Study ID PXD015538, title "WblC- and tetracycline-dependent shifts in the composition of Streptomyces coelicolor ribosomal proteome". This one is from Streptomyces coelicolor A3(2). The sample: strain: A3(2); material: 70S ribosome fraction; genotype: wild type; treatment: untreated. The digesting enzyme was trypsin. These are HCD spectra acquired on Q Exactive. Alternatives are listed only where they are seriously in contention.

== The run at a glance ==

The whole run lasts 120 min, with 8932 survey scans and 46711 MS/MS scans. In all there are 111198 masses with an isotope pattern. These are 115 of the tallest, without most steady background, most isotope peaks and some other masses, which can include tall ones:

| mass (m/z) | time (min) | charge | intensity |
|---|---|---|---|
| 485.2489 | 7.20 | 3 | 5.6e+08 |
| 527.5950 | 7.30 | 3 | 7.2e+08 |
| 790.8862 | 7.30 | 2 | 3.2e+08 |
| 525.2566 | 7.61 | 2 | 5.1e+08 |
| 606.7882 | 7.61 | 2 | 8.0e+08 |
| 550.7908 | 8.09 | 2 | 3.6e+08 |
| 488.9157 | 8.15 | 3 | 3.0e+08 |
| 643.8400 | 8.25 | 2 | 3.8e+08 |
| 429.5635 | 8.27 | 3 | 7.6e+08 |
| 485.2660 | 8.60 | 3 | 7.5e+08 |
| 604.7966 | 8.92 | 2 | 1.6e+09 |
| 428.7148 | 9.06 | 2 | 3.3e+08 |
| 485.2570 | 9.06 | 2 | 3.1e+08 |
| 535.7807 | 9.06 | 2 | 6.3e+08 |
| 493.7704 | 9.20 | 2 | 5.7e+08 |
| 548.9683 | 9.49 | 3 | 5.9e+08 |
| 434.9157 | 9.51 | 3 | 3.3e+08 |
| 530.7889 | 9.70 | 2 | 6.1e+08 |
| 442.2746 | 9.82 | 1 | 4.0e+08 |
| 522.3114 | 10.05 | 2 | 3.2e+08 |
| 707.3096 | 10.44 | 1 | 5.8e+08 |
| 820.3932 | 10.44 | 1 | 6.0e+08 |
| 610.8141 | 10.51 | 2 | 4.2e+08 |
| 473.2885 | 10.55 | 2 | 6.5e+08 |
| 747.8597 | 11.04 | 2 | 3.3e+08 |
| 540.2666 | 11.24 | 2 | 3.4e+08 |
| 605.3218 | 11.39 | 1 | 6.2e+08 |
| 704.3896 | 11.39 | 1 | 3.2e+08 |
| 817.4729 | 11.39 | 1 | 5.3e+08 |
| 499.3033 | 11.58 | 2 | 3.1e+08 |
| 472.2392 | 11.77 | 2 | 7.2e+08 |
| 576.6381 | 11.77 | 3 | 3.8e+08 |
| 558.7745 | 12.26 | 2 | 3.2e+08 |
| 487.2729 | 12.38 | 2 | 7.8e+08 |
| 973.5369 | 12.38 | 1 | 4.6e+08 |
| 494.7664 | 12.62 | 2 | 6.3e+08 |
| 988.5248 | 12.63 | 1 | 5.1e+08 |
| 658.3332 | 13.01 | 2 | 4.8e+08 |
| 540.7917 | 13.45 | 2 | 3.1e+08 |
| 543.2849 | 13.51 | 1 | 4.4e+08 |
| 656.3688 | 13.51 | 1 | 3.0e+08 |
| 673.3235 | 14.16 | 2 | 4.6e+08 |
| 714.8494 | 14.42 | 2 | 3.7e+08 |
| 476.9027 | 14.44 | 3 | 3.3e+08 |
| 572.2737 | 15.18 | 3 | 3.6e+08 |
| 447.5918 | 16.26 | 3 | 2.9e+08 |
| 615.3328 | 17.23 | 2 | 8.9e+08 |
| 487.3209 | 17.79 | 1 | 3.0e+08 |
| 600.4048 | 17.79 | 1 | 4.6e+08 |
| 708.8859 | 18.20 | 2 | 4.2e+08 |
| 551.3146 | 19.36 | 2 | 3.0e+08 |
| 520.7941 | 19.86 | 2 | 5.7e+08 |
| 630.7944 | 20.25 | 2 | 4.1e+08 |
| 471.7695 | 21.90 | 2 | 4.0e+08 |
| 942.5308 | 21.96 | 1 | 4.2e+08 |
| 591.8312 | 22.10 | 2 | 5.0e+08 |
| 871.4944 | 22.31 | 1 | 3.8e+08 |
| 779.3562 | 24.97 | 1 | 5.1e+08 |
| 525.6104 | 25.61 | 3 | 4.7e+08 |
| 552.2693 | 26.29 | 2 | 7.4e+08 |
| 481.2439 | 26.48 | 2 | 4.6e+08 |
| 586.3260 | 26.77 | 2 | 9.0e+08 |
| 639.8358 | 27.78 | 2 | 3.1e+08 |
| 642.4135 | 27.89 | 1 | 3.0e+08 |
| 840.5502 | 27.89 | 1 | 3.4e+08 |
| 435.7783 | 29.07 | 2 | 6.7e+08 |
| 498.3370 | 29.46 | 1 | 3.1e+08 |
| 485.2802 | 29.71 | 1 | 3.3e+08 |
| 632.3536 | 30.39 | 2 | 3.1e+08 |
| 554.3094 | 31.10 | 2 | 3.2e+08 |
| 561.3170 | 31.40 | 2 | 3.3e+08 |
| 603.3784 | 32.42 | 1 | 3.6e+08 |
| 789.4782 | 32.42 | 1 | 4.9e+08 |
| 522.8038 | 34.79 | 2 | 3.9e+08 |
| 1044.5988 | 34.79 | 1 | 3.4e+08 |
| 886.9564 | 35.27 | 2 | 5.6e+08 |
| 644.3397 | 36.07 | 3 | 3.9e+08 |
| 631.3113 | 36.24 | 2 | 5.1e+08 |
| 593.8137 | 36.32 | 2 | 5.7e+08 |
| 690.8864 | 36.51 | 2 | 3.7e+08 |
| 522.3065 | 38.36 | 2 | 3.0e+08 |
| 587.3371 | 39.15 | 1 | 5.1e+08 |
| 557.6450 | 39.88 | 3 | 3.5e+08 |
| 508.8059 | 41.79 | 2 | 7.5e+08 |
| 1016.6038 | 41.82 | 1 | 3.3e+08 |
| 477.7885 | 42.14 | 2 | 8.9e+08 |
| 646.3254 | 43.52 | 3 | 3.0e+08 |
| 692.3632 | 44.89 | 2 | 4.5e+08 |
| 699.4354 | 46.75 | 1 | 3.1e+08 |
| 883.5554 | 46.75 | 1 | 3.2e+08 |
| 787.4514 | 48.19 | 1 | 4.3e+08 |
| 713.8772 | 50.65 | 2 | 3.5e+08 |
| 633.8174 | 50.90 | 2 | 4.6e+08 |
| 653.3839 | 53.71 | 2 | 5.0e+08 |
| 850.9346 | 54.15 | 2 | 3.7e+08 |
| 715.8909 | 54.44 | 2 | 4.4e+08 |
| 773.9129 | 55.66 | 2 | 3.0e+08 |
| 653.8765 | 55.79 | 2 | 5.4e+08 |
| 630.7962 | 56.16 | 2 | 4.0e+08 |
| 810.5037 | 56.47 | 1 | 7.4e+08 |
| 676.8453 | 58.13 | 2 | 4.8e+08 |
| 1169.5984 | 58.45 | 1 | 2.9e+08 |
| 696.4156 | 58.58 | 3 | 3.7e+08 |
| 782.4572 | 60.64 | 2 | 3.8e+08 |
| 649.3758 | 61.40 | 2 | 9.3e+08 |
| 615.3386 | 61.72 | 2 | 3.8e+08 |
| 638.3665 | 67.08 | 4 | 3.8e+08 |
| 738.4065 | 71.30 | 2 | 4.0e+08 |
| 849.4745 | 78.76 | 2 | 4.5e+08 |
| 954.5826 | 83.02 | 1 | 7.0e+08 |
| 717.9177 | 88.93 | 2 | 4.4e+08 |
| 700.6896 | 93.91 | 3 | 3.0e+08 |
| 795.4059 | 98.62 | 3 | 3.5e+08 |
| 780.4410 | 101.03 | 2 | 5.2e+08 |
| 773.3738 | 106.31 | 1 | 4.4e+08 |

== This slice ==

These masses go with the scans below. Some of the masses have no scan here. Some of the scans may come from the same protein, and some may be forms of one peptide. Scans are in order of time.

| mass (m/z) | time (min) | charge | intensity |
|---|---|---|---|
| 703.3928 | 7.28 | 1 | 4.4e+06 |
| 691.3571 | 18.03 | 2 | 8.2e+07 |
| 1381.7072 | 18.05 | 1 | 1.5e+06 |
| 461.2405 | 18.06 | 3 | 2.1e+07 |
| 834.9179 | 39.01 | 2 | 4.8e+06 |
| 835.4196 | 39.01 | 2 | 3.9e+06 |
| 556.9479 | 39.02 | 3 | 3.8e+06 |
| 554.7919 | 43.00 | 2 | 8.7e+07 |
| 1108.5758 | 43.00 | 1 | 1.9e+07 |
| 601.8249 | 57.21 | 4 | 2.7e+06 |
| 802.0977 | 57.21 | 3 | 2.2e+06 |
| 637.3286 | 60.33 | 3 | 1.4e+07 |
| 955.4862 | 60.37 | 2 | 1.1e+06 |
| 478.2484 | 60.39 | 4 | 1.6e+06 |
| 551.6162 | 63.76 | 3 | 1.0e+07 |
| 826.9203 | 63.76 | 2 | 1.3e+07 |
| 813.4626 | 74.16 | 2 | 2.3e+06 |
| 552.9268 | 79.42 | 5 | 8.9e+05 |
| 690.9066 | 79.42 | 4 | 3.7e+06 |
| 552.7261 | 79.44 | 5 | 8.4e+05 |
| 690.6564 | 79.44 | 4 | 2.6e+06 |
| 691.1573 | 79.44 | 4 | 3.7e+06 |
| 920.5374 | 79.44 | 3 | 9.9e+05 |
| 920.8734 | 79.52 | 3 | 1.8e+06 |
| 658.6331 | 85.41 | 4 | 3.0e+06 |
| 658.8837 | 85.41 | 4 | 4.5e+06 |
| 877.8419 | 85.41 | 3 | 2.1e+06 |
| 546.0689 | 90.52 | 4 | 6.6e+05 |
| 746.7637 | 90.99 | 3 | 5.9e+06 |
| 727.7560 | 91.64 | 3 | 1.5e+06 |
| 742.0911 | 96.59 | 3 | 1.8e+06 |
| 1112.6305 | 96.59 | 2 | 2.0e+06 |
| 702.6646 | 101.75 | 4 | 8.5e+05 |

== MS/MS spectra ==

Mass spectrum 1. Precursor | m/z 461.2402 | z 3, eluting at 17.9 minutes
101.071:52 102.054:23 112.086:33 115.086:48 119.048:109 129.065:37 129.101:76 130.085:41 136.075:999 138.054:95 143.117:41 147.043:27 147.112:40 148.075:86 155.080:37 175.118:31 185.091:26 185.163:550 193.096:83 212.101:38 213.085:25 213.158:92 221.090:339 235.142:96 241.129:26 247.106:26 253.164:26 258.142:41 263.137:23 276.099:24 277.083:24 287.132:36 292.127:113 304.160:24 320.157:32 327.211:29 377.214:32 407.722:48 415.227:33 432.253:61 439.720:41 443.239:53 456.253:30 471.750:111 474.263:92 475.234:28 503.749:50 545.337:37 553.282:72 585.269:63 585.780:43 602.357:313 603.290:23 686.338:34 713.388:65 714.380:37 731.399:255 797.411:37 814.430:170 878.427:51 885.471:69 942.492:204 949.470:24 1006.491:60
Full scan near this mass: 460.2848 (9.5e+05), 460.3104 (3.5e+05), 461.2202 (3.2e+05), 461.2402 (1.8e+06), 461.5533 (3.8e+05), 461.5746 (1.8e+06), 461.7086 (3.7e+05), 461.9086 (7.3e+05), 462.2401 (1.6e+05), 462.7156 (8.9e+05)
Possible sequences: {"IVYGAM(+15.99)EGLREK": "confident"}
Source protein: Small ribosomal subunit protein uS7 (rspG, Q9L0K4)
Annotated peaks: 101.071 [GA-CO internal], 102.054 [immonium E], 112.086 [immonium R-NH3], 129.065 [GA internal], 129.101 [y1-H2O], 130.085 [y1-NH3], 136.075 [immonium Y], 147.112 [y1], 185.163 [a2], 193.096 [YG-CO internal], 213.158 [b2], 221.090 [YG internal], 235.142 [VY-CO internal], 258.142 [y2-H2O], 263.137 [VY internal], 276.099 [GAM(+15.99) internal], 277.083 [M(+15.99)E internal], 292.127 [YGA internal], 320.157 [VYG internal], 327.211 [GLR internal], 407.722 [y7-CH4SO²⁺], 415.227 [b4-H2O], 432.253 [y3], 439.720 [y7²⁺], 443.239 [y8-CH4SO²⁺], 456.253 [EGLR internal], 471.750 [y9-CH4SO²⁺], 475.234 [y8²⁺], 503.749 [y9²⁺], 545.337 [y4], 602.357 [y5], 713.388 [y6-H2O], 731.399 [y6], 814.430 [y7-CH4SO], 878.427 [y7], 885.471 [y8-CH4SO], 942.492 [y9-CH4SO], 949.470 [y8], 1006.491 [y9]

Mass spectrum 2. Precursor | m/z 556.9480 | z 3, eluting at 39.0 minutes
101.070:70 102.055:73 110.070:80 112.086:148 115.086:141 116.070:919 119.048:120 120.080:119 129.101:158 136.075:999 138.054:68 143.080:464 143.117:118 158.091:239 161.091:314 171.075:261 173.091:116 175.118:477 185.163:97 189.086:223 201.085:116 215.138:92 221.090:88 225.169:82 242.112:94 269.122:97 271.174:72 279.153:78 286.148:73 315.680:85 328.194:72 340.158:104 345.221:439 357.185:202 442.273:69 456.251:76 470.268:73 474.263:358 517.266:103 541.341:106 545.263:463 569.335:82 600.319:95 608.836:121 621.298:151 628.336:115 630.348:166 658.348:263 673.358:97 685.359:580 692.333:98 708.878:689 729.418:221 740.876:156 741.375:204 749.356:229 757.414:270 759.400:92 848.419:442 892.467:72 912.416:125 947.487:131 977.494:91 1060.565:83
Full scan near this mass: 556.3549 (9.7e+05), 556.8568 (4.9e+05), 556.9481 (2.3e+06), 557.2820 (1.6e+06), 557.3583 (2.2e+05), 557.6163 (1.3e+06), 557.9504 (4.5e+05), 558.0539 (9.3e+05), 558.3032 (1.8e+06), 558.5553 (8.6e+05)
Possible sequences: {"STAERIVYGAM(+15.99)EGLR": "confident"}
Source protein: Small ribosomal subunit protein uS7 (rspG, Q9L0K4)
Annotated peaks: 102.055 [immonium E], 112.086 [immonium R-NH3], 136.075 [immonium Y], 158.091 [y1-NH3], 161.091 [a2], 171.075 [b2-H2O], 173.091 [TA internal], 175.118 [y1], 189.086 [b2], 201.085 [AE internal], 221.090 [YG internal], 242.112 [b3-H2O], 271.174 [y2-NH3], 286.148 [ER internal], 328.194 [y3-NH3], 345.221 [y3], 357.185 [AER internal], 456.251 [y4-H2O], 470.268 [AERI internal], 474.263 [y4], 517.266 [a5], 545.263 [b5], 621.298 [y5], 628.336 [y6-CH4SO], 630.348 [a6], 658.348 [b6], 685.359 [y7-CH4SO], 692.333 [y6], 708.878 [y13-CH4SO²⁺], 729.418 [a7], 740.876 [y13²⁺], 741.375 [y13²⁺ isotope], 749.356 [y7], 757.414 [b7], 848.419 [y8-CH4SO], 912.416 [y8], 947.487 [y9-CH4SO], 977.494 [b9], 1060.565 [y10-CH4SO]

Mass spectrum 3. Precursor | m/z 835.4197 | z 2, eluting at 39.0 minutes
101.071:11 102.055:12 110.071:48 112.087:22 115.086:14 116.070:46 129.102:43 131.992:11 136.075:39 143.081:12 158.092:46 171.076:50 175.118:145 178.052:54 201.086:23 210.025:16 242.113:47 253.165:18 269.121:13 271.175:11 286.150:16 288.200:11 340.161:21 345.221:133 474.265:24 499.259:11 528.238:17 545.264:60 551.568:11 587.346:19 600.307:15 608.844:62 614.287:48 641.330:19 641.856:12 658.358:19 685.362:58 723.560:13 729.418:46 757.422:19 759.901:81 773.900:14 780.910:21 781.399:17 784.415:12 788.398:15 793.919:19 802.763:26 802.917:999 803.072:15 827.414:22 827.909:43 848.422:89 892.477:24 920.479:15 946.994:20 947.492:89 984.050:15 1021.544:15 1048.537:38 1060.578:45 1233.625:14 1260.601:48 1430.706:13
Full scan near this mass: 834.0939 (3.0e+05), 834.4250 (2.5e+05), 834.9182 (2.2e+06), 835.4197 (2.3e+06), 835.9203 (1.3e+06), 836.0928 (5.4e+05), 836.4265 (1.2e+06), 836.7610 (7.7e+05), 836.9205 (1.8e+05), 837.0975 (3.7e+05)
Possible sequences: {"STAERIVYGAM(+15.99)EGLR via the M+1 peak": "confident"}
Source protein: Small ribosomal subunit protein uS7 (rspG, Q9L0K4)
Annotated peaks: 102.055 [immonium E], 112.087 [immonium R-NH3], 136.075 [immonium Y], 158.092 [y1-NH3], 171.076 [b2-H2O], 175.118 [y1], 242.113 [b3-H2O], 271.175 [y2-NH3], 288.200 [y2], 345.221 [y3], 474.265 [y4], 528.238 [b5-NH3], 545.264 [b5], 685.362 [y7-CH4SO], 729.418 [a7], 757.422 [b7], 802.917 [precursor-CH4SO²⁺], 848.422 [y8-CH4SO], 920.479 [b8], 947.492 [y9-CH4SO], 1048.537 [b10], 1060.578 [y10-CH4SO]

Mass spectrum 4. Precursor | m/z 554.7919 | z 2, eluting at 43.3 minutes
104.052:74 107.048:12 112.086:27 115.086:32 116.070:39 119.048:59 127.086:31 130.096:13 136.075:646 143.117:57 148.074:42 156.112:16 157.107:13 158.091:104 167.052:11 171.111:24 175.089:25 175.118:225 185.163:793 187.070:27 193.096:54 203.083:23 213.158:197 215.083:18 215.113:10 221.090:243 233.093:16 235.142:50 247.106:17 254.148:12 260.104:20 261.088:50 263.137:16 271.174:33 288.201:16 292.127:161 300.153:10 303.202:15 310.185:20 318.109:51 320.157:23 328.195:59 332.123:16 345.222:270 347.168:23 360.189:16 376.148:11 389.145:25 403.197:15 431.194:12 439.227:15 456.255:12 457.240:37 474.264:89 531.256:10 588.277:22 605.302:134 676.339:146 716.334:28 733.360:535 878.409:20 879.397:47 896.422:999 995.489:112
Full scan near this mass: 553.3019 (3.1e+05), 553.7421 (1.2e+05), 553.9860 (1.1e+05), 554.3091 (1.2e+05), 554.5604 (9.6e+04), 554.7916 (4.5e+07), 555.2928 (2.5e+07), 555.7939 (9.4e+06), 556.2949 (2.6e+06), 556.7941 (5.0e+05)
Relative to scan 1, the neutral mass is about 273.13 Da lighter. Recurring here: that scan's b2. Shifted by that mass: that scan's y7 to 605.302 (y5 here), y8 to 676.339 (y6 here), y9 to 733.360 (y7 here).
Possible sequences: {"IVYGAMEGLR": "confident"}
Source protein: Small ribosomal subunit protein uS7 (rspG, Q9L0K4)
Annotated peaks: 104.052 [immonium M], 112.086 [immonium R-NH3], 136.075 [immonium Y], 143.117 [GL-CO internal], 157.107 [y1-H2O], 158.091 [y1-NH3], 171.111 [GL internal], 175.089 [AM-CO internal], 175.118 [y1], 185.163 [a2], 187.070 [EG internal], 193.096 [YG-CO internal], 203.083 [AM internal], 213.158 [b2], 221.090 [YG internal], 233.093 [ME-CO internal], 235.142 [VY-CO internal], 260.104 [GAM internal], 261.088 [ME internal], 263.137 [VY internal], 271.174 [y2-NH3], 288.201 [y2], 292.127 [YGA internal], 300.153 [EGL internal], 318.109 [MEG internal], 320.157 [VYG internal], 328.195 [y3-NH3], 332.123 [AME internal], 345.222 [y3], 389.145 [GAME internal], 431.194 [MEGL internal], 456.255 [y4-H2O], 457.240 [y4-NH3], 474.264 [y4], 588.277 [y5-NH3], 605.302 [y5], 676.339 [y6], 716.334 [y7-NH3], 733.360 [y7], 878.409 [y8-H2O], 879.397 [y8-NH3], 896.422 [y8], 995.489 [y9]

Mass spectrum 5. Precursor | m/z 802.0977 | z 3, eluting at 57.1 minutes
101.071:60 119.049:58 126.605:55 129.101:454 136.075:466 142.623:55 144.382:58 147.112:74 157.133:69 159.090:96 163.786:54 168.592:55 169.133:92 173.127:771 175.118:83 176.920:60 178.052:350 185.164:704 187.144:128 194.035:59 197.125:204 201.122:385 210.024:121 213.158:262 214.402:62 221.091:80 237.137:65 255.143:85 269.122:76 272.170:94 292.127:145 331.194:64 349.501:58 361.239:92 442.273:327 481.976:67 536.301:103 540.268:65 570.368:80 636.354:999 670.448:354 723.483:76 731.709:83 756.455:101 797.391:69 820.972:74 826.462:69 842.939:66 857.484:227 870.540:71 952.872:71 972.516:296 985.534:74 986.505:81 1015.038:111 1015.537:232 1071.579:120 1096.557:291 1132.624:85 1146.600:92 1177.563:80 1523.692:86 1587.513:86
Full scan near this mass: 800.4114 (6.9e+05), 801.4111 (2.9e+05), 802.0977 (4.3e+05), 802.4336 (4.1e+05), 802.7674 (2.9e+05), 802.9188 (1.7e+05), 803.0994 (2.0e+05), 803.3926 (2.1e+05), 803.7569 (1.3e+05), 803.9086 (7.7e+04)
Relative to scan 1, the neutral mass is about 1022.57 Da heavier. Shared peaks include that scan's b2 and y1. Shifted by that mass, divided by the ion's charge: scan 1's y8²⁺ to 986.505 (y18²⁺ here), y9²⁺ to 1015.038 (y19²⁺ here).
Possible sequences: {"IVYGAMEGLREKTGNDPVITLK": "fairly confident"}
Source protein: Small ribosomal subunit protein uS7 (rspG, Q9L0K4)
Annotated peaks: 129.101 [y1-H2O], 136.075 [immonium Y], 147.112 [y1], 185.164 [a2], 213.158 [b2], 292.127 [YGA internal], 361.239 [y3], 670.448 [y6], 820.972 [y15²⁺], 986.505 [y18²⁺], 1015.038 [y19²⁺], 1015.537 [y19²⁺ isotope], 1096.557 [y20²⁺]

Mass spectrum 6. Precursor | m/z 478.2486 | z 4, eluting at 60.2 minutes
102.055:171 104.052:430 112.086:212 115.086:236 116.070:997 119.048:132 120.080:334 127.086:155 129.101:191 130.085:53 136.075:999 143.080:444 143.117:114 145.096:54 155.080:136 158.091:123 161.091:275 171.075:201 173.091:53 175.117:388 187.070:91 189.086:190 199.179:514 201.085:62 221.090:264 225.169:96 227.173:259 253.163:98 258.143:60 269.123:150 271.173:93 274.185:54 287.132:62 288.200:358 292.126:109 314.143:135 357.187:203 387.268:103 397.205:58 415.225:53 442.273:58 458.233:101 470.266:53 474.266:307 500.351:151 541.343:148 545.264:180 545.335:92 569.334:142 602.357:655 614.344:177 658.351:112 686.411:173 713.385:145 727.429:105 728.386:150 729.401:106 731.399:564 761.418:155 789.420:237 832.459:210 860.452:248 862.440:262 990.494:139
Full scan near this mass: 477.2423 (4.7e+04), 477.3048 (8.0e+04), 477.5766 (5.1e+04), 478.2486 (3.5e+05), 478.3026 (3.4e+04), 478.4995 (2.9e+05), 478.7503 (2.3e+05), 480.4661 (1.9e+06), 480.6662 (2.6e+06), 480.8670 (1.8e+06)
Relative to scan 2, the neutral mass is about 241.14 Da heavier. The peaks in common include scan 2's b2, b5 and b6. Moved by the same mass: scan 2's y5 to 862.440 (y7 here), y7 to 990.494 (y9 here).
Possible sequences: {"STAERIVYGAMEGLREK": "confident"}
Source protein: Small ribosomal subunit protein uS7 (rspG, Q9L0K4)
Annotated peaks: 102.055 [immonium E], 104.052 [immonium M], 112.086 [immonium R-NH3], 129.101 [y1-H2O], 130.085 [y1-NH3], 136.075 [immonium Y], 161.091 [a2], 171.075 [b2-H2O], 189.086 [b2], 258.143 [y2-H2O], 292.126 [YGA internal], 357.187 [AER internal], 415.225 [y3-NH3], 458.233 [y8-H2O²⁺], 470.266 [AERI internal], 545.264 [b5], 545.335 [y4], 602.357 [y5], 658.351 [b6], 713.385 [y6-H2O], 731.399 [y6], 761.418 [y13²⁺], 862.440 [y7], 990.494 [y9]

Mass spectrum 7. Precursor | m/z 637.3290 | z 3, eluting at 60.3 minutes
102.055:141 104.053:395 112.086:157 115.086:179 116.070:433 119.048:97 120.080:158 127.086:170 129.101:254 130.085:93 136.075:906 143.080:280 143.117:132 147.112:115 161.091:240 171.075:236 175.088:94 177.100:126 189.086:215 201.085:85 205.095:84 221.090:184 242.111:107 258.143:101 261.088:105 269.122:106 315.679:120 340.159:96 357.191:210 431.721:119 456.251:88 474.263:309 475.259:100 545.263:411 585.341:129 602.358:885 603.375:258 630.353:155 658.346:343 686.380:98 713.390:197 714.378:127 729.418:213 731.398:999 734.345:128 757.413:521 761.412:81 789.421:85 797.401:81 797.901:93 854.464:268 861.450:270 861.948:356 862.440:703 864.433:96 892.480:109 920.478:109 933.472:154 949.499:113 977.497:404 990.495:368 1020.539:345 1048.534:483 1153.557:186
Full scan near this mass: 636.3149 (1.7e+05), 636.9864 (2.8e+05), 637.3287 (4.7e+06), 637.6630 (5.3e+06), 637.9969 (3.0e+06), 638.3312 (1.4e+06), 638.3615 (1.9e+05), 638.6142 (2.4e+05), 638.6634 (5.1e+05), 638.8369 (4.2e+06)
The same neutral mass as scan 6, at another charge and at about the same time. Shared peaks include that scan's b2, b5, b6, y5, y6, y7, y9 and y13²⁺.
Possible sequences: {"STAERIVYGAMEGLREK": "confident"}
Source protein: Small ribosomal subunit protein uS7 (rspG, Q9L0K4)
Annotated peaks: 102.055 [immonium E], 104.053 [immonium M], 112.086 [immonium R-NH3], 129.101 [y1-H2O], 130.085 [y1-NH3], 136.075 [immonium Y], 147.112 [y1], 161.091 [a2], 171.075 [b2-H2O], 189.086 [b2], 201.085 [AE internal], 221.090 [YG internal], 242.111 [b3-H2O], 258.143 [y2-H2O], 261.088 [ME internal], 431.721 [y7²⁺], 456.251 [EGLR internal], 545.263 [b5], 602.358 [y5], 630.353 [a6], 658.346 [b6], 713.390 [y6-H2O], 714.378 [y6-NH3], 729.418 [a7], 731.398 [y6], 757.413 [b7], 761.412 [y13²⁺], 861.450 [y15²⁺], 861.948 [y15²⁺ isotope], 862.440 [y7], 892.480 [a8], 920.478 [b8], 933.472 [y8], 949.499 [a9], 977.497 [b9], 990.495 [y9], 1020.539 [a10], 1048.534 [b10], 1153.557 [y10]

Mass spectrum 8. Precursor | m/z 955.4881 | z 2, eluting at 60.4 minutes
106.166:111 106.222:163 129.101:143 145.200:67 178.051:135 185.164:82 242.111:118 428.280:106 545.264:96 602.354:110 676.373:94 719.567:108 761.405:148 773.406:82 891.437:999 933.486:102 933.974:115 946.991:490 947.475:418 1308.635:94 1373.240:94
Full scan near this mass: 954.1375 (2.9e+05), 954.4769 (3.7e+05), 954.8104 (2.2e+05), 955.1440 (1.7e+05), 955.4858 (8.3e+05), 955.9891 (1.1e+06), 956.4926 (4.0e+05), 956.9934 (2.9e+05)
Same neutral mass as scan 7, in a different charge state and at about the same time. The peaks in common include that scan's b5, y5, y8 and y13²⁺.
Possible sequences: {"STAERIVYGAMEGLREK": "fairly confident"}
Source protein: Small ribosomal subunit protein uS7 (rspG, Q9L0K4)
Annotated peaks: 129.101 [y1-H2O], 242.111 [b3-H2O], 545.264 [b5], 602.354 [y5], 761.405 [y13²⁺], 933.486 [y8], 946.991 [precursor-NH3²⁺], 1308.635 [b12]

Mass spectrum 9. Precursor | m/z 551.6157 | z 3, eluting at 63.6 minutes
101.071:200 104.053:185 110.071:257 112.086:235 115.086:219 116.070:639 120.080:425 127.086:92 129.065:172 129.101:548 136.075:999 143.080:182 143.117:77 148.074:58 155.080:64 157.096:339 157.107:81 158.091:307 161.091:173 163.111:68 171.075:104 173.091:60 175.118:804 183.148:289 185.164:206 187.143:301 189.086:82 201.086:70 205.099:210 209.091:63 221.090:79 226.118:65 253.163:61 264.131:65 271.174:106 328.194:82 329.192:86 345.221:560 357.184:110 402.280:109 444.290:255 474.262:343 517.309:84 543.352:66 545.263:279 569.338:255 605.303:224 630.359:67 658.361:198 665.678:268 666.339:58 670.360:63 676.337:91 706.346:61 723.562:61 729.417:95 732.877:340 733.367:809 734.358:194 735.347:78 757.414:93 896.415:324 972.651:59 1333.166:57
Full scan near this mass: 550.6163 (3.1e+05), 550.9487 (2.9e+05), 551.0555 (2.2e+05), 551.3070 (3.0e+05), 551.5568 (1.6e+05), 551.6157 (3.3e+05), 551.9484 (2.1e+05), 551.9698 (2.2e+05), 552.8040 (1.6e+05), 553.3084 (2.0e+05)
Against scan 2, the neutral mass is about 16.00 Da lighter. The peaks in common include that scan's b2, b5, b7, y1, y3 and y4. Shifted by that mass, divided by the ion's charge: scan 2's y5 to 605.303, y6 to 676.337, y7 to 733.367, y8 to 896.415, y13²⁺ to 732.877.
Possible sequences: {"STAERIVYGAMEGLR": "confident"}
Source protein: Small ribosomal subunit protein uS7 (rspG, Q9L0K4)
Annotated peaks: 101.071 [GA-CO internal], 104.053 [immonium M], 112.086 [immonium R-NH3], 129.065 [GA internal], 136.075 [immonium Y], 155.080 [TA-H2O internal], 157.107 [y1-H2O], 158.091 [y1-NH3], 161.091 [a2], 171.075 [b2-H2O], 173.091 [TA internal], 175.118 [y1], 189.086 [b2], 201.086 [AE internal], 221.090 [YG internal], 264.131 [b5-H2O²⁺], 271.174 [y2-NH3], 328.194 [y3-NH3], 345.221 [y3], 357.184 [AER internal], 474.262 [y4], 545.263 [b5], 605.303 [y5], 676.337 [y6], 729.417 [a7], 732.877 [y13²⁺], 733.367 [y7], 757.414 [b7], 896.415 [y8]

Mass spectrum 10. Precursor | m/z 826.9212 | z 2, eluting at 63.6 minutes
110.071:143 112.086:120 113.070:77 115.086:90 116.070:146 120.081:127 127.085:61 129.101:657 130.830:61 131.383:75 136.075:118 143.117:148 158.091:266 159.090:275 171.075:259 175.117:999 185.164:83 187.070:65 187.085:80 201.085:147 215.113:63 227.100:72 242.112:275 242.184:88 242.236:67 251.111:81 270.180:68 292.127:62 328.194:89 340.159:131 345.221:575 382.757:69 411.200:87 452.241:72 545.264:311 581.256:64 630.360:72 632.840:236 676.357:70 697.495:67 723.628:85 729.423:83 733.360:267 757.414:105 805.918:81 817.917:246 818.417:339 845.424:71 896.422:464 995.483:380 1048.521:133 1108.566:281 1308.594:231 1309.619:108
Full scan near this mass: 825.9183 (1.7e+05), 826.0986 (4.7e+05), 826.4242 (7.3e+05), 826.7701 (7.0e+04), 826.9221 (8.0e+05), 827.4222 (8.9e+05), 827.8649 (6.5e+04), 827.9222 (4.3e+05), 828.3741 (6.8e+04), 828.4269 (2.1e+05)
The same neutral mass as scan 9, in a different charge state and at about the same time. The peaks in common include that scan's b5, b7, y1, y3, y7 and y8.
Possible sequences: {"STAERIVYGAMEGLR": "confident"}
Source protein: Small ribosomal subunit protein uS7 (rspG, Q9L0K4)
Annotated peaks: 112.086 [immonium R-NH3], 136.075 [immonium Y], 158.091 [y1-NH3], 171.075 [b2-H2O], 175.117 [y1], 187.070 [EG internal], 201.085 [AE internal], 242.112 [b3-H2O], 292.127 [YGA internal], 328.194 [y3-NH3], 345.221 [y3], 545.264 [b5], 632.840 [y11²⁺], 729.423 [a7], 733.360 [y7], 757.414 [b7], 817.917 [precursor-H2O²⁺], 818.417 [precursor-H2O²⁺ isotope], 896.422 [y8], 995.483 [y9], 1108.566 [y10]

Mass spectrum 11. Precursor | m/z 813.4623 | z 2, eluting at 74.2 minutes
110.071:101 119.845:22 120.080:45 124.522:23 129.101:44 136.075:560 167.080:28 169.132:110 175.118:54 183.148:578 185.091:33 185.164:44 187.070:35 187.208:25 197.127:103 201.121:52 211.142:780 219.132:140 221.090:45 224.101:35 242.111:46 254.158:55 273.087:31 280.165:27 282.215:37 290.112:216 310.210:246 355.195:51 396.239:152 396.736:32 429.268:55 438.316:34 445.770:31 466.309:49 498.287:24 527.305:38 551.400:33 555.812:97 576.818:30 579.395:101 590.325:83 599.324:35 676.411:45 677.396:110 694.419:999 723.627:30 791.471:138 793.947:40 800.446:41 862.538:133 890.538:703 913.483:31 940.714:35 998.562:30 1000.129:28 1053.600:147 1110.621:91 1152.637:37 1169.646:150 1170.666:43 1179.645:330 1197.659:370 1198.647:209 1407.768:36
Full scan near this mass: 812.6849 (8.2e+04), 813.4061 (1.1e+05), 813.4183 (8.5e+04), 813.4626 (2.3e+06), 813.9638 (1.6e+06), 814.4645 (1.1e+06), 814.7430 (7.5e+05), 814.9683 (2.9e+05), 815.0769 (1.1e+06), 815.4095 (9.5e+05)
Possible sequences: {"RPVIIDPVYGSPLVT": "confident"}
Source protein: Small ribosomal subunit protein uS7 (rspG, Q9L0K4)
Annotated peaks: 136.075 [immonium Y], 167.080 [SP-H2O internal], 169.132 [PV-CO internal], 183.148 [PL-CO internal], 185.091 [SP internal], 197.127 [PV internal], 201.121 [y2-H2O], 211.142 [PL internal], 219.132 [y2], 221.090 [YG internal], 224.101 [GSP-H2O internal], 242.111 [GSP internal], 254.158 [b2], 310.210 [PVI internal], 355.195 [GSPL internal], 396.239 [b7²⁺], 429.268 [y4], 438.316 [a4], 445.770 [b8²⁺], 466.309 [b4], 498.287 [y5-H2O], 527.305 [b9²⁺], 551.400 [a5], 555.812 [b10²⁺], 579.395 [b5], 590.325 [b11-H2O²⁺], 599.324 [b11²⁺], 676.411 [b6-H2O], 677.396 [b6-NH3], 694.419 [b6], 791.471 [b7], 862.538 [a8], 890.538 [b8], 1053.600 [b9], 1110.621 [b10], 1179.645 [b11-H2O], 1197.659 [b11]

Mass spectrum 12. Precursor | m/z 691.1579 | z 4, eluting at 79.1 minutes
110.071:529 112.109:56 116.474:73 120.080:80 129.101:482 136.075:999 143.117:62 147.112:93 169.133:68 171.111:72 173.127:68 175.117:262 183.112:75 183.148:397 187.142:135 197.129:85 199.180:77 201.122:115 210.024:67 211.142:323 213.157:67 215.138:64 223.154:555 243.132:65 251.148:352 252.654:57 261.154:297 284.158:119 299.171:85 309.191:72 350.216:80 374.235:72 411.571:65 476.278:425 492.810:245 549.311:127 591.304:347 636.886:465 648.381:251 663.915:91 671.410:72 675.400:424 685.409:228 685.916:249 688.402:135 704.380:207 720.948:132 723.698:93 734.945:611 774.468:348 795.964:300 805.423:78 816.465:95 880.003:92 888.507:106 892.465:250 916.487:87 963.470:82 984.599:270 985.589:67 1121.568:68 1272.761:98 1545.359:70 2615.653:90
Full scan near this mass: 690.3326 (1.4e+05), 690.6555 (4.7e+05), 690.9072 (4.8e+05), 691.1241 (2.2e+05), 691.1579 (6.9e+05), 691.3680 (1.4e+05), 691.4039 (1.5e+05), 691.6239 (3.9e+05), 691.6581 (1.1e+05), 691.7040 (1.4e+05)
Possible sequences: {"KGPAPKRPVIIDPVYGSPLVTSLINK via the M+2 peak": "fairly confident"}
Source protein: Small ribosomal subunit protein uS7 (rspG, Q9L0K4)
Annotated peaks: 129.101 [y1-H2O], 136.075 [immonium Y], 147.112 [y1], 261.154 [y2], 374.235 [y3], 492.810 [y9²⁺], 636.886 [b12²⁺], 675.400 [y6], 685.409 [b13²⁺], 685.916 [b13²⁺ isotope], 734.945 [b14²⁺], 774.468 [y7], 816.465 [b15²⁺], 880.003 [b17-NH3²⁺], 888.507 [b17²⁺], 984.599 [y9], 1272.761 [b12]

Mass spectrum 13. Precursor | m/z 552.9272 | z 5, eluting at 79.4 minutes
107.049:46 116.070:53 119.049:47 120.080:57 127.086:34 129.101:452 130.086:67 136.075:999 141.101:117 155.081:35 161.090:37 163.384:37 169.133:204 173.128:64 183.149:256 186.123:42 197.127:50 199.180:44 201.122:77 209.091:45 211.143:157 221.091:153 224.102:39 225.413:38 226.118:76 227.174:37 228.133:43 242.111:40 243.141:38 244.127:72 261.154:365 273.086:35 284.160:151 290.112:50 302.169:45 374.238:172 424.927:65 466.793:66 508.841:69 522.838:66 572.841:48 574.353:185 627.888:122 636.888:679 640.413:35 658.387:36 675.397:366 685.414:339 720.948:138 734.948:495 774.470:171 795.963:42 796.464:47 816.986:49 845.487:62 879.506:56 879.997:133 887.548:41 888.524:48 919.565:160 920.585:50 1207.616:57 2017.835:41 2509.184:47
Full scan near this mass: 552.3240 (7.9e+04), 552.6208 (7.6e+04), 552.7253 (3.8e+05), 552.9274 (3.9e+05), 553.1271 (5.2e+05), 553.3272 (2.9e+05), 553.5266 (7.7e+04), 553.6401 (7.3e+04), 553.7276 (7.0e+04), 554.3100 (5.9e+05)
Possible sequences: {"KGPAPKRPVIIDPVYGSPLVTSLINK via the M+1 peak": "fairly confident"}
Source protein: Small ribosomal subunit protein uS7 (rspG, Q9L0K4)
Annotated peaks: 127.086 [GP-CO internal], 129.101 [y1-H2O], 130.086 [y1-NH3], 136.075 [immonium Y], 155.081 [GP internal], 169.133 [PV-CO internal], 173.128 [VT-CO internal], 183.149 [PL-CO internal], 186.123 [b2], 197.127 [PV internal], 199.180 [II-CO internal], 201.122 [VT internal], 211.143 [PL internal], 221.091 [YG internal], 224.102 [GSP-H2O internal], 226.118 [GPA internal], 227.174 [II internal], 228.133 [IN internal], 242.111 [GSP internal], 244.127 [y2-NH3], 261.154 [y2], 284.160 [TSL-H2O internal], 302.169 [TSL internal], 374.238 [y3], 424.927 [b12³⁺], 522.838 [b10²⁺], 574.353 [y5], 627.888 [b12-H2O²⁺], 636.888 [b12²⁺], 675.397 [y6], 685.414 [b13²⁺], 734.948 [b14²⁺], 774.470 [y7], 879.506 [b17-H2O²⁺], 879.997 [b17-NH3²⁺], 887.548 [y8]

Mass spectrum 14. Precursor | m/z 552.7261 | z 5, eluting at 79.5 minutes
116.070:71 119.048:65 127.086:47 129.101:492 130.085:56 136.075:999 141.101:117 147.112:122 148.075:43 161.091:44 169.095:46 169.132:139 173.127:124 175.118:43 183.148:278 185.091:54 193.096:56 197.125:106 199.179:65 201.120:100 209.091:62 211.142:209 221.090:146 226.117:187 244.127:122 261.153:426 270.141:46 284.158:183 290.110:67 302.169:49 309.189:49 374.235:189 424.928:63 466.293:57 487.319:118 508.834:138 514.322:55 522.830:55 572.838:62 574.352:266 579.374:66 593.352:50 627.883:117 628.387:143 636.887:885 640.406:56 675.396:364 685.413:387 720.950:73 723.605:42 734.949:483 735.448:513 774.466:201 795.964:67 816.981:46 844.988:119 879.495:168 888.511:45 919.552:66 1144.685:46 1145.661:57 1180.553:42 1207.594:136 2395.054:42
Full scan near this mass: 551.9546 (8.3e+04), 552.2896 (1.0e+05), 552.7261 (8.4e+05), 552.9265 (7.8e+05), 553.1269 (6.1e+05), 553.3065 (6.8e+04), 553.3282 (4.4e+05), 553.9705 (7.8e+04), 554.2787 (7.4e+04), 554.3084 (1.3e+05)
Possible sequences: {"KGPAPKRPVIIDPVYGSPLVTSLINK": "confident"}
Source protein: Small ribosomal subunit protein uS7 (rspG, Q9L0K4)
Annotated peaks: 129.101 [y1-H2O], 130.085 [y1-NH3], 136.075 [immonium Y], 147.112 [y1], 169.095 [b2-NH3], 169.132 [PV-CO internal], 173.127 [VT-CO internal], 183.148 [PL-CO internal], 185.091 [SP internal], 193.096 [YG-CO internal], 197.125 [PV internal], 201.120 [VT internal], 211.142 [PL internal], 221.090 [YG internal], 226.117 [GPA internal], 244.127 [y2-NH3], 261.153 [y2], 284.158 [TSL-H2O internal], 302.169 [TSL internal], 374.235 [y3], 424.928 [b12³⁺], 466.293 [b9²⁺], 487.319 [y4], 514.322 [b10-NH3²⁺], 522.830 [b10²⁺], 574.352 [y5], 579.374 [b11²⁺], 627.883 [b12-H2O²⁺], 628.387 [b12-H2O²⁺ isotope], 636.887 [b12²⁺], 675.396 [y6], 685.413 [b13²⁺], 734.949 [b14²⁺], 735.448 [b7], 774.466 [y7], 844.988 [b16²⁺], 879.495 [b17-H2O²⁺], 888.511 [b17²⁺]

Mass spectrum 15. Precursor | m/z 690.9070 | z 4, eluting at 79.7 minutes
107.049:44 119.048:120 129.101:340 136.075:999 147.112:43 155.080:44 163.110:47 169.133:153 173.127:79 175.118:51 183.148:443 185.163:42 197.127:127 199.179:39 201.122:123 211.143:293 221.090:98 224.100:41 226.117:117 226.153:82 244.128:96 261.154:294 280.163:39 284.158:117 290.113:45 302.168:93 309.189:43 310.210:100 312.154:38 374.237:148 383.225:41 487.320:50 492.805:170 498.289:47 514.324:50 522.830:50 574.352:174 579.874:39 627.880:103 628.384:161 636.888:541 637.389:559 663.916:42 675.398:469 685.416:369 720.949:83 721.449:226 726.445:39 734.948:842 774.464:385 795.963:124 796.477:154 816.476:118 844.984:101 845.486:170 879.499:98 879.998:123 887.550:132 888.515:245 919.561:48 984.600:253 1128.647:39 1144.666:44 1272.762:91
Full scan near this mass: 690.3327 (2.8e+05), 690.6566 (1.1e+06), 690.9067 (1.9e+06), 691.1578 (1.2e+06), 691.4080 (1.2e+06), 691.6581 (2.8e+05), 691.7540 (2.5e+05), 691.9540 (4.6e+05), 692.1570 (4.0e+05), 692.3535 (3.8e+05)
Possible sequences: {"KGPAPKRPVIIDPVYGSPLVTSLINK via the M+1 peak": "confident"}
Source protein: Small ribosomal subunit protein uS7 (rspG, Q9L0K4)
Annotated peaks: 129.101 [y1-H2O], 136.075 [immonium Y], 147.112 [y1], 155.080 [GP internal], 169.133 [PV-CO internal], 173.127 [VT-CO internal], 183.148 [PL-CO internal], 197.127 [PV internal], 201.122 [VT internal], 211.143 [PL internal], 221.090 [YG internal], 226.117 [GPA internal], 226.153 [PK internal], 244.128 [y2-NH3], 261.154 [y2], 284.158 [TSL-H2O internal], 302.168 [TSL internal], 310.210 [PVI internal], 312.154 [DPV internal], 374.237 [y3], 487.320 [y4], 492.805 [y9²⁺], 498.289 [PLVTS internal], 514.324 [b10-NH3²⁺], 522.830 [b10²⁺], 574.352 [y5], 627.880 [b12-H2O²⁺], 628.384 [b12-H2O²⁺ isotope], 636.888 [b12²⁺], 637.389 [b12²⁺ isotope], 675.398 [y6], 685.416 [b13²⁺], 734.948 [b14²⁺], 774.464 [y7], 816.476 [b15²⁺], 844.984 [b16²⁺], 845.486 [b16²⁺ isotope], 879.499 [b17-H2O²⁺], 879.998 [b17-NH3²⁺], 887.550 [y8], 984.600 [y9], 1128.647 [y11], 1272.762 [b12]

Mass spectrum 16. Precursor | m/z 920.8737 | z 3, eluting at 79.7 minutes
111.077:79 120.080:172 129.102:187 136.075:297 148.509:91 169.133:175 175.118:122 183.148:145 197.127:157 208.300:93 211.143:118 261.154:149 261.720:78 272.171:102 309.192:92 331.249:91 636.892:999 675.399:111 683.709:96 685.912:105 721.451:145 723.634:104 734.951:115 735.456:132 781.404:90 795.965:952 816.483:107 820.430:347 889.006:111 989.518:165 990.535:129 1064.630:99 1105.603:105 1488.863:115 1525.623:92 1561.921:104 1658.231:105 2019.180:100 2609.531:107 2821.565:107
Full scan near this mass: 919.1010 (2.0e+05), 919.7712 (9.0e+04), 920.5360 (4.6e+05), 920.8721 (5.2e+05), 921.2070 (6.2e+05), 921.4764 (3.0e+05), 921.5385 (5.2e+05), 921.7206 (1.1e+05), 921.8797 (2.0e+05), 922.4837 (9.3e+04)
Possible sequences: {"KGPAPKRPVIIDPVYGSPLVTSLINK via the M+1 peak": "tentative"}
Source protein: Small ribosomal subunit protein uS7 (rspG, Q9L0K4), if the peptide is right
Annotated peaks: 129.102 [y1-H2O], 136.075 [immonium Y], 261.154 [y2], 636.892 [b12²⁺], 675.399 [y6], 734.951 [b14²⁺], 735.456 [b7], 816.483 [b15²⁺]

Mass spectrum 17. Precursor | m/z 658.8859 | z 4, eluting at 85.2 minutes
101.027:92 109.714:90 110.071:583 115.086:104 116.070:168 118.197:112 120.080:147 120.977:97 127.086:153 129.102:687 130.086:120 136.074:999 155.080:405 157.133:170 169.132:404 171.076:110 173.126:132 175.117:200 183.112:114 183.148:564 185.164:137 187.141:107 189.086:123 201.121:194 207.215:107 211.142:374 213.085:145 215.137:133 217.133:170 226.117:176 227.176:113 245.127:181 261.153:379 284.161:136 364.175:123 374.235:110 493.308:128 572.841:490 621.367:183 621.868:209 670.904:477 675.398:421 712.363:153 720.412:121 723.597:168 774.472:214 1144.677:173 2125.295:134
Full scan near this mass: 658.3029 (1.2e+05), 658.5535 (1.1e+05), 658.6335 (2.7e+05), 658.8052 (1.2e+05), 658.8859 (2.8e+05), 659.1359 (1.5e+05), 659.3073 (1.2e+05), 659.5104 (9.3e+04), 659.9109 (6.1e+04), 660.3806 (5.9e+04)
Possible sequences: {"GPAPKRPVIIDPVYGSPLVTSLINK via the M+1 peak": "fairly confident"}
Source protein: Small ribosomal subunit protein uS7 (rspG, Q9L0K4)
Annotated peaks: 127.086 [a2], 129.102 [y1-H2O], 130.086 [y1-NH3], 136.074 [immonium Y], 155.080 [b2], 171.076 [TS-H2O internal], 173.126 [VT-CO internal], 183.112 [VT-H2O internal], 183.148 [PL-CO internal], 189.086 [TS internal], 201.121 [VT internal], 211.142 [PL internal], 213.085 [DP internal], 217.133 [b5-H2O²⁺], 226.117 [b3], 261.153 [y2], 374.235 [y3], 572.841 [b11²⁺], 621.367 [b12²⁺], 621.868 [b12²⁺ isotope], 670.904 [b13²⁺], 675.398 [y6], 774.472 [y7], 1144.677 [b11]

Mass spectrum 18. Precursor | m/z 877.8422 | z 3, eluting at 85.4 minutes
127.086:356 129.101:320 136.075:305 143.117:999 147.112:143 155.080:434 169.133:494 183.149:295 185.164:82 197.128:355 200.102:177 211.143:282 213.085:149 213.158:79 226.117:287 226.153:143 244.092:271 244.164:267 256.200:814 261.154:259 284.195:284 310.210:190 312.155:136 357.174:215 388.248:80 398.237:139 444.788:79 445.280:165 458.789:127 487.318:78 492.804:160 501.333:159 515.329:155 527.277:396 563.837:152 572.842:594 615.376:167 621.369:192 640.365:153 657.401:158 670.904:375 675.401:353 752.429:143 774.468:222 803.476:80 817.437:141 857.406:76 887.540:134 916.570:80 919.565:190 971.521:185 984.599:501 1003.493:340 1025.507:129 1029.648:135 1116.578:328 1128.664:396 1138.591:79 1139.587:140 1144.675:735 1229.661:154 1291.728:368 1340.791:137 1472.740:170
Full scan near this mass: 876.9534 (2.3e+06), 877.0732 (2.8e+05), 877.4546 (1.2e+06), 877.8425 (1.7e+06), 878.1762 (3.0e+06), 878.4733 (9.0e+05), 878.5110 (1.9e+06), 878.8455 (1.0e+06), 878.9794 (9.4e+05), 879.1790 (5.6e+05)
Relative to scan 14, this peptide measures about 128.09 Da lighter. The peaks in common include that scan's y1, y2, y4, y6 and y7. Shifted by that mass, divided by the ion's charge: that scan's b10²⁺ to 458.789 (b9²⁺ here), b11²⁺ to 515.329 (b10²⁺ here), b12²⁺ to 572.842 (b11²⁺ here), b13²⁺ to 621.369 (b12²⁺ here), b14²⁺ to 670.904 (b13²⁺ here).
Possible sequences: {"GPAPKRPVIIDPVYGSPLVTSLINK": "confident"}
Source protein: Small ribosomal subunit protein uS7 (rspG, Q9L0K4)
Annotated peaks: 127.086 [a2], 129.101 [y1-H2O], 136.075 [immonium Y], 147.112 [y1], 155.080 [b2], 169.133 [PV-CO internal], 183.149 [PL-CO internal], 185.164 [VI-CO internal], 197.128 [PV internal], 211.143 [PL internal], 213.085 [DP internal], 213.158 [VI internal], 226.117 [b3], 226.153 [PK internal], 244.164 [y4²⁺], 261.154 [y2], 310.210 [PVI internal], 312.155 [DPV internal], 458.789 [b9²⁺], 487.318 [y4], 492.804 [y9²⁺], 515.329 [b10²⁺], 563.837 [b11-H2O²⁺], 572.842 [b11²⁺], 621.369 [b12²⁺], 670.904 [b13²⁺], 675.401 [y6], 752.429 [b14²⁺], 774.468 [y7], 803.476 [b8], 887.540 [y8], 916.570 [b9], 984.599 [y9], 1029.648 [b10], 1128.664 [y11], 1144.675 [b11], 1291.728 [y12], 1340.791 [b13]

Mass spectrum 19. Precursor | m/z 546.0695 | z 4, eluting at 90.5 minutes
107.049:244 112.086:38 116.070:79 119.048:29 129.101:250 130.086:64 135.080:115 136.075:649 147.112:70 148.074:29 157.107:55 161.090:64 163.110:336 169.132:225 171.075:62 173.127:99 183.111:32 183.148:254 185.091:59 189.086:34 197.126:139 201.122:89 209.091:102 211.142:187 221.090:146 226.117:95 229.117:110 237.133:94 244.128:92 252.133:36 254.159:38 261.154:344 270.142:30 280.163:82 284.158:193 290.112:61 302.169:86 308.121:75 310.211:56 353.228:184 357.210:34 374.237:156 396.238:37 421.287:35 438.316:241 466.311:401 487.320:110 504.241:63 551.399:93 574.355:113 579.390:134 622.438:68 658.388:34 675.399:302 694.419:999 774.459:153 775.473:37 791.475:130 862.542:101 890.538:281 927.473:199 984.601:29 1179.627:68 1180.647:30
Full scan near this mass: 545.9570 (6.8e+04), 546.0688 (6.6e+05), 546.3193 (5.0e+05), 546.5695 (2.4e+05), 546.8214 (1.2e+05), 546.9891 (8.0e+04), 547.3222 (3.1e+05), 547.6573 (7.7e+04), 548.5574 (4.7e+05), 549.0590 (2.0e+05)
Relative to scan 18, this peptide measures about 450.26 Da lighter. The peaks in common include scan 18's y1, y2, y4, y6, y7 and y9. Moved by the same mass, divided by the ion's charge: scan 18's b8 to 353.228 (b3 here), b9 to 466.311 (b4 here), b10 to 579.390 (b5 here), b11 to 694.419 (b6 here), b12²⁺ to 396.238 (b7²⁺ here).
Possible sequences: {"RPVIIDPVYGSPLVTSLINK": "confident"}
Source protein: Small ribosomal subunit protein uS7 (rspG, Q9L0K4)
Annotated peaks: 112.086 [immonium R-NH3], 129.101 [y1-H2O], 130.086 [y1-NH3], 136.075 [immonium Y], 147.112 [y1], 161.090 [TS-CO internal], 169.132 [PV-CO internal], 171.075 [TS-H2O internal], 173.127 [VT-CO internal], 183.111 [VT-H2O internal], 183.148 [PL-CO internal], 185.091 [SP internal], 189.086 [TS internal], 197.126 [PV internal], 201.122 [VT internal], 211.142 [PL internal], 221.090 [YG internal], 229.117 [ID internal], 237.133 [b2-NH3], 244.128 [y2-NH3], 254.159 [b2], 261.154 [y2], 284.158 [TSL-H2O internal], 290.112 [YGS-H2O internal], 302.169 [TSL internal], 308.121 [YGS internal], 310.211 [PVI internal], 353.228 [b3], 357.210 [y3-NH3], 374.237 [y3], 396.238 [b7²⁺], 438.316 [a4], 466.311 [b4], 487.320 [y4], 504.241 [PVYGS internal], 551.399 [a5], 574.355 [y5], 579.390 [b5], 675.399 [y6], 694.419 [b6], 774.459 [y7], 791.475 [b7], 862.542 [a8], 890.538 [b8], 984.601 [y9]

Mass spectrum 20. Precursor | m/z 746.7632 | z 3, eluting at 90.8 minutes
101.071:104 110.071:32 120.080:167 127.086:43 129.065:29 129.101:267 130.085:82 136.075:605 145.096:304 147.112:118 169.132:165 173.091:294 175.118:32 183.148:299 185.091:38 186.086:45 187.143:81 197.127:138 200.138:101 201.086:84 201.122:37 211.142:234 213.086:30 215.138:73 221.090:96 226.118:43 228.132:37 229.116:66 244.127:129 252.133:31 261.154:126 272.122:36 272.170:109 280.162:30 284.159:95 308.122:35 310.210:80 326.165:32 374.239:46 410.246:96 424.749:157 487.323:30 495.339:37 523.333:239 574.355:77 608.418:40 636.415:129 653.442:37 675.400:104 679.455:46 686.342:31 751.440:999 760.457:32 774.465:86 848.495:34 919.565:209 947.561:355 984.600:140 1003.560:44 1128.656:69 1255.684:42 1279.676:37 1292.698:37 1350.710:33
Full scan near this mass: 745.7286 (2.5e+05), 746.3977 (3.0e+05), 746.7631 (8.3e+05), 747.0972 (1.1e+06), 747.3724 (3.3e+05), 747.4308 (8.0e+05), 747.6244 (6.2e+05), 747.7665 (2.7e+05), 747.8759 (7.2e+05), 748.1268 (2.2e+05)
Compared with scan 19, the neutral mass is about 57.02 Da heavier. Recurring here: scan 19's y1, y2, y3, y4, y5, y6, y7 and y9. Moved by the same mass: that scan's b3 to 410.246, b4 to 523.333, b5 to 636.415, b6 to 751.440, b7 to 848.495.
Possible sequences: {"(+57.02)-RPVIIDPVYGSPLVTSLINK": "leaning"}
Source protein: Small ribosomal subunit protein uS7 (rspG, Q9L0K4), if the peptide is right
Annotated peaks: 129.101 [y1-H2O], 130.085 [y1-NH3], 136.075 [immonium Y], 147.112 [y1], 169.132 [PV-CO internal], 183.148 [PL-CO internal], 185.091 [SP internal], 197.127 [PV internal], 200.138 [IN-CO internal], 201.122 [VT internal], 211.142 [PL internal], 213.086 [DP internal], 221.090 [YG internal], 228.132 [IN internal], 229.116 [ID internal], 244.127 [y2-NH3], 261.154 [y2], 308.122 [YGS internal], 310.210 [PVI internal], 374.239 [y3], 410.246 [b3], 424.749 [b7²⁺], 487.323 [y4], 495.339 [a4], 523.333 [b4], 574.355 [y5], 608.418 [a5], 636.415 [b5], 675.400 [y6], 751.440 [b6], 774.465 [y7], 848.495 [b7], 919.565 [a8], 947.561 [b8], 984.600 [y9], 1128.656 [y11]

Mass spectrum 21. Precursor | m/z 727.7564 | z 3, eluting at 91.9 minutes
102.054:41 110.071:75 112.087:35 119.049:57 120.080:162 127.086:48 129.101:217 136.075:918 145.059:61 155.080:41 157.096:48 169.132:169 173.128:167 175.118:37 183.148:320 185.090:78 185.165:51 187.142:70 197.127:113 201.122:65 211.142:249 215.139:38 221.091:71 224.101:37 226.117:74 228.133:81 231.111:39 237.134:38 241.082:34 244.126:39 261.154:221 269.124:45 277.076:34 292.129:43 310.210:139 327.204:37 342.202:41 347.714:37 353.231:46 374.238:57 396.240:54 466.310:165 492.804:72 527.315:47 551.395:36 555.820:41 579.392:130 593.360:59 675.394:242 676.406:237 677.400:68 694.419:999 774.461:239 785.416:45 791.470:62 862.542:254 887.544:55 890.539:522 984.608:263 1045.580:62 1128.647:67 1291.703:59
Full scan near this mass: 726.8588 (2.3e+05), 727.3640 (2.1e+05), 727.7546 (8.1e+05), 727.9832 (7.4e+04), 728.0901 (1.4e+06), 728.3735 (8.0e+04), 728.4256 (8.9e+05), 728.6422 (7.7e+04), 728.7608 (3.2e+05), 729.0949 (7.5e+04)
Same neutral mass as scan 19, at another charge. The peaks in common include that scan's b7, b7²⁺, b8, y2, y3, y6, y7 and y9.
Possible sequences: {"RPVIIDPVYGSPLVTSLINK": "confident"}
Source protein: Small ribosomal subunit protein uS7 (rspG, Q9L0K4)
Annotated peaks: 112.087 [immonium R-NH3], 129.101 [y1-H2O], 136.075 [immonium Y], 145.059 [GS internal], 157.096 [SP-CO internal], 169.132 [PV-CO internal], 173.128 [VT-CO internal], 183.148 [PL-CO internal], 185.090 [SP internal], 197.127 [PV internal], 201.122 [VT internal], 211.142 [PL internal], 221.091 [YG internal], 228.133 [IN internal], 237.134 [b2-NH3], 244.126 [y2-NH3], 261.154 [y2], 310.210 [PVI internal], 342.202 [IID internal], 347.714 [b6²⁺], 353.231 [b3], 374.238 [y3], 396.240 [b7²⁺], 466.310 [b4], 492.804 [y9²⁺], 527.315 [b9²⁺], 551.395 [a5], 555.820 [b10²⁺], 579.392 [b5], 675.394 [y6], 676.406 [b6-H2O], 677.400 [b6-NH3], 694.419 [b6], 774.461 [y7], 791.470 [b7], 862.542 [a8], 887.544 [y8], 890.539 [b8], 984.608 [y9], 1128.647 [y11], 1291.703 [y12]

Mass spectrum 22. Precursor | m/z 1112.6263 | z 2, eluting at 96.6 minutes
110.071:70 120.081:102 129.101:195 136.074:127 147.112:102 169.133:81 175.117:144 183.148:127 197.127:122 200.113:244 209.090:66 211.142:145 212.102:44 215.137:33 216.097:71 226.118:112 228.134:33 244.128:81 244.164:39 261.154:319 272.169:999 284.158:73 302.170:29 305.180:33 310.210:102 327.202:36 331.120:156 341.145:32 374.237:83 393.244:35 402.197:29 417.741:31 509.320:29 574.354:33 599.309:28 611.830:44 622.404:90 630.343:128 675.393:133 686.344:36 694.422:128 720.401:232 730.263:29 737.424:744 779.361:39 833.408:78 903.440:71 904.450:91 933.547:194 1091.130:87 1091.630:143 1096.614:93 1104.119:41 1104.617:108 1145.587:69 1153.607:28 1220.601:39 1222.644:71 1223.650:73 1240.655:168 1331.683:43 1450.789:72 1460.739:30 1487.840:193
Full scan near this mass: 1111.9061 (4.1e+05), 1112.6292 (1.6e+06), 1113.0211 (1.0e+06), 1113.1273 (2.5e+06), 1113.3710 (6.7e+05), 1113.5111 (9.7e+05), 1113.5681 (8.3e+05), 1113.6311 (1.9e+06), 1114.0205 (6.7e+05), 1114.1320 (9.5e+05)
Against scan 19, the neutral mass is about 42.99 Da heavier. Shared peaks include scan 19's y1, y2, y3, y5 and y6. Shifted by that mass: that scan's b6 to 737.424, b8 to 933.547.
Possible sequences: {"(+43.01)-RPVIIDPVYGSPLVTSLINK": "fairly confident"}
Source protein: Small ribosomal subunit protein uS7 (rspG, Q9L0K4)
Annotated peaks: 129.101 [y1-H2O], 136.074 [immonium Y], 147.112 [y1], 169.133 [PV-CO internal], 183.148 [PL-CO internal], 197.127 [PV internal], 200.113 [b1], 211.142 [PL internal], 228.134 [IN internal], 244.128 [y2-NH3], 261.154 [y2], 284.158 [TSL-H2O internal], 302.170 [TSL internal], 310.210 [PVI internal], 374.237 [y3], 509.320 [b4], 574.354 [y5], 611.830 [b11-H2O²⁺], 622.404 [b5], 675.393 [y6], 720.401 [b6-NH3], 737.424 [b6], 933.547 [b8], 1096.614 [b9], 1104.119 [precursor-NH3²⁺], 1222.644 [b11-H2O], 1223.650 [b11-NH3], 1240.655 [b11], 1450.789 [b13], 1487.840 [y14]

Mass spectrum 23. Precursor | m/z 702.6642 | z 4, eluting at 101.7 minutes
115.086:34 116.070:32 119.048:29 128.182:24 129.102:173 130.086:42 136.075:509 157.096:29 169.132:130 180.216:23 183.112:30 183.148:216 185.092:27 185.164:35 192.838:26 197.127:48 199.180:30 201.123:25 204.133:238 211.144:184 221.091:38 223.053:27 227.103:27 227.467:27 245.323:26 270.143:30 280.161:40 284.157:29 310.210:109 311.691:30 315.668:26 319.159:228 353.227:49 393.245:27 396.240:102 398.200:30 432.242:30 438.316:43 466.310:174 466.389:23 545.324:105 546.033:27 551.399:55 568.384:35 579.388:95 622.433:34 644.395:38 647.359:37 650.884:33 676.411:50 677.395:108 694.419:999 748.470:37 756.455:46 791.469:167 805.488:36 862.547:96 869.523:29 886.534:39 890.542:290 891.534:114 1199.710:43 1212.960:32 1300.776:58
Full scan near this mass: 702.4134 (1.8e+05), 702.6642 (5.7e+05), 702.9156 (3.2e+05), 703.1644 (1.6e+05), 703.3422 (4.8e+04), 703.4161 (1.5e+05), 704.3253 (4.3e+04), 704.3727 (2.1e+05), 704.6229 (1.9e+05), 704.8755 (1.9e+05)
Possible sequences: {"RPVIIDPVYGSPLVTSLINKVLLN(+0.98)GK via the M+1 peak": "fairly confident"}
Source protein: Small ribosomal subunit protein uS7 (rspG, Q9L0K4)
Annotated peaks: 129.102 [y1-H2O], 130.086 [y1-NH3], 136.075 [immonium Y], 157.096 [SP-CO internal], 169.132 [PV-CO internal], 183.112 [VT-H2O internal], 183.148 [PL-CO internal], 185.092 [SP internal], 197.127 [PV internal], 201.123 [VT internal], 204.133 [y2], 211.144 [PL internal], 221.091 [YG internal], 310.210 [PVI internal], 319.159 [y3], 353.227 [b3], 396.240 [b7²⁺], 432.242 [y4], 438.316 [a4], 466.310 [b4], 545.324 [y5], 551.399 [a5], 579.388 [b5], 644.395 [y6], 650.884 [y12²⁺], 676.411 [b6-H2O], 677.395 [b6-NH3], 694.419 [b6], 791.469 [b7], 805.488 [y15²⁺], 862.547 [a8], 886.534 [y8], 890.542 [b8], 1199.710 [y11], 1300.776 [y12]

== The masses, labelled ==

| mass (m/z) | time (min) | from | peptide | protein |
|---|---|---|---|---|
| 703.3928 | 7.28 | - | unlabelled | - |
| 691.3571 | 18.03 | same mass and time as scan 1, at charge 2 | IVYGAM(+15.99)EGLREK | rspG |
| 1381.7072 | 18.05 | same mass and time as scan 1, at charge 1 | IVYGAM(+15.99)EGLREK | rspG |
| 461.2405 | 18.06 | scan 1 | IVYGAM(+15.99)EGLREK | rspG |
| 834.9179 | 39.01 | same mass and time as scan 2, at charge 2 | STAERIVYGAM(+15.99)EGLR | rspG |
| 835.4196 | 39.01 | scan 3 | STAERIVYGAM(+15.99)EGLR via the M+1 peak | rspG |
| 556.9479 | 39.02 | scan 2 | STAERIVYGAM(+15.99)EGLR | rspG |
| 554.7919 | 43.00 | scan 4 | IVYGAMEGLR | rspG |
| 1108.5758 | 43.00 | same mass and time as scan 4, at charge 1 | IVYGAMEGLR | rspG |
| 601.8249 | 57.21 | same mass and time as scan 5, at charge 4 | IVYGAMEGLREKTGNDPVITLK | rspG |
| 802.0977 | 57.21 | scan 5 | IVYGAMEGLREKTGNDPVITLK | rspG |
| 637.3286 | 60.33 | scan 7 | STAERIVYGAMEGLREK | rspG |
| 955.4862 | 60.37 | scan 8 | STAERIVYGAMEGLREK | rspG |
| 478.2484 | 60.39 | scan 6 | STAERIVYGAMEGLREK | rspG |
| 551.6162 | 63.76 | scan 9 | STAERIVYGAMEGLR | rspG |
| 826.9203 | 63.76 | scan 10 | STAERIVYGAMEGLR | rspG |
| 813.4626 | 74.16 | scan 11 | RPVIIDPVYGSPLVT | rspG |
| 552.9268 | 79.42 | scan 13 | KGPAPKRPVIIDPVYGSPLVTSLINK via the M+1 peak | rspG |
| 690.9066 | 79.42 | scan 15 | KGPAPKRPVIIDPVYGSPLVTSLINK via the M+1 peak | rspG |
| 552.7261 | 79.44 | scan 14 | KGPAPKRPVIIDPVYGSPLVTSLINK | rspG |
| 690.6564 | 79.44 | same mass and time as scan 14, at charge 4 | KGPAPKRPVIIDPVYGSPLVTSLINK | rspG |
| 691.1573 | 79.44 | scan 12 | KGPAPKRPVIIDPVYGSPLVTSLINK via the M+2 peak | rspG |
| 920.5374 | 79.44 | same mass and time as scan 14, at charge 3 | KGPAPKRPVIIDPVYGSPLVTSLINK | rspG |
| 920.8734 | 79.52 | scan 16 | KGPAPKRPVIIDPVYGSPLVTSLINK via the M+1 peak (uncertain) | rspG, if the peptide is right |
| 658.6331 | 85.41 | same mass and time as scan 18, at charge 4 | GPAPKRPVIIDPVYGSPLVTSLINK | rspG |
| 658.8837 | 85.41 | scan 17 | GPAPKRPVIIDPVYGSPLVTSLINK via the M+1 peak | rspG |
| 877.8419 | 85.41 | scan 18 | GPAPKRPVIIDPVYGSPLVTSLINK | rspG |
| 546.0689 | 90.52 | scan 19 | RPVIIDPVYGSPLVTSLINK | rspG |
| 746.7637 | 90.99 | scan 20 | (+57.02)-RPVIIDPVYGSPLVTSLINK (uncertain) | rspG, if the peptide is right |
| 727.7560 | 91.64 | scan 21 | RPVIIDPVYGSPLVTSLINK | rspG |
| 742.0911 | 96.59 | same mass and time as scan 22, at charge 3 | (+43.01)-RPVIIDPVYGSPLVTSLINK | rspG |
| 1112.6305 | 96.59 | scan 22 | (+43.01)-RPVIIDPVYGSPLVTSLINK | rspG |
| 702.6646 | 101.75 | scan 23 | RPVIIDPVYGSPLVTSLINKVLLN(+0.98)GK via the M+1 peak | rspG |

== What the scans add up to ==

- Scans 1, 2, 3, 4, 5, 6, 7, 8, 9, 10, 11, 12, 13, 14, 15, 17, 18, 19, 21, 22 and 23: 10 peptides of Small ribosomal subunit protein uS7 (rspG, Q9L0K4). These scans cover residues 4-35 and 37-63 of its 156 residues. Scans 16 and 20 may belong here too.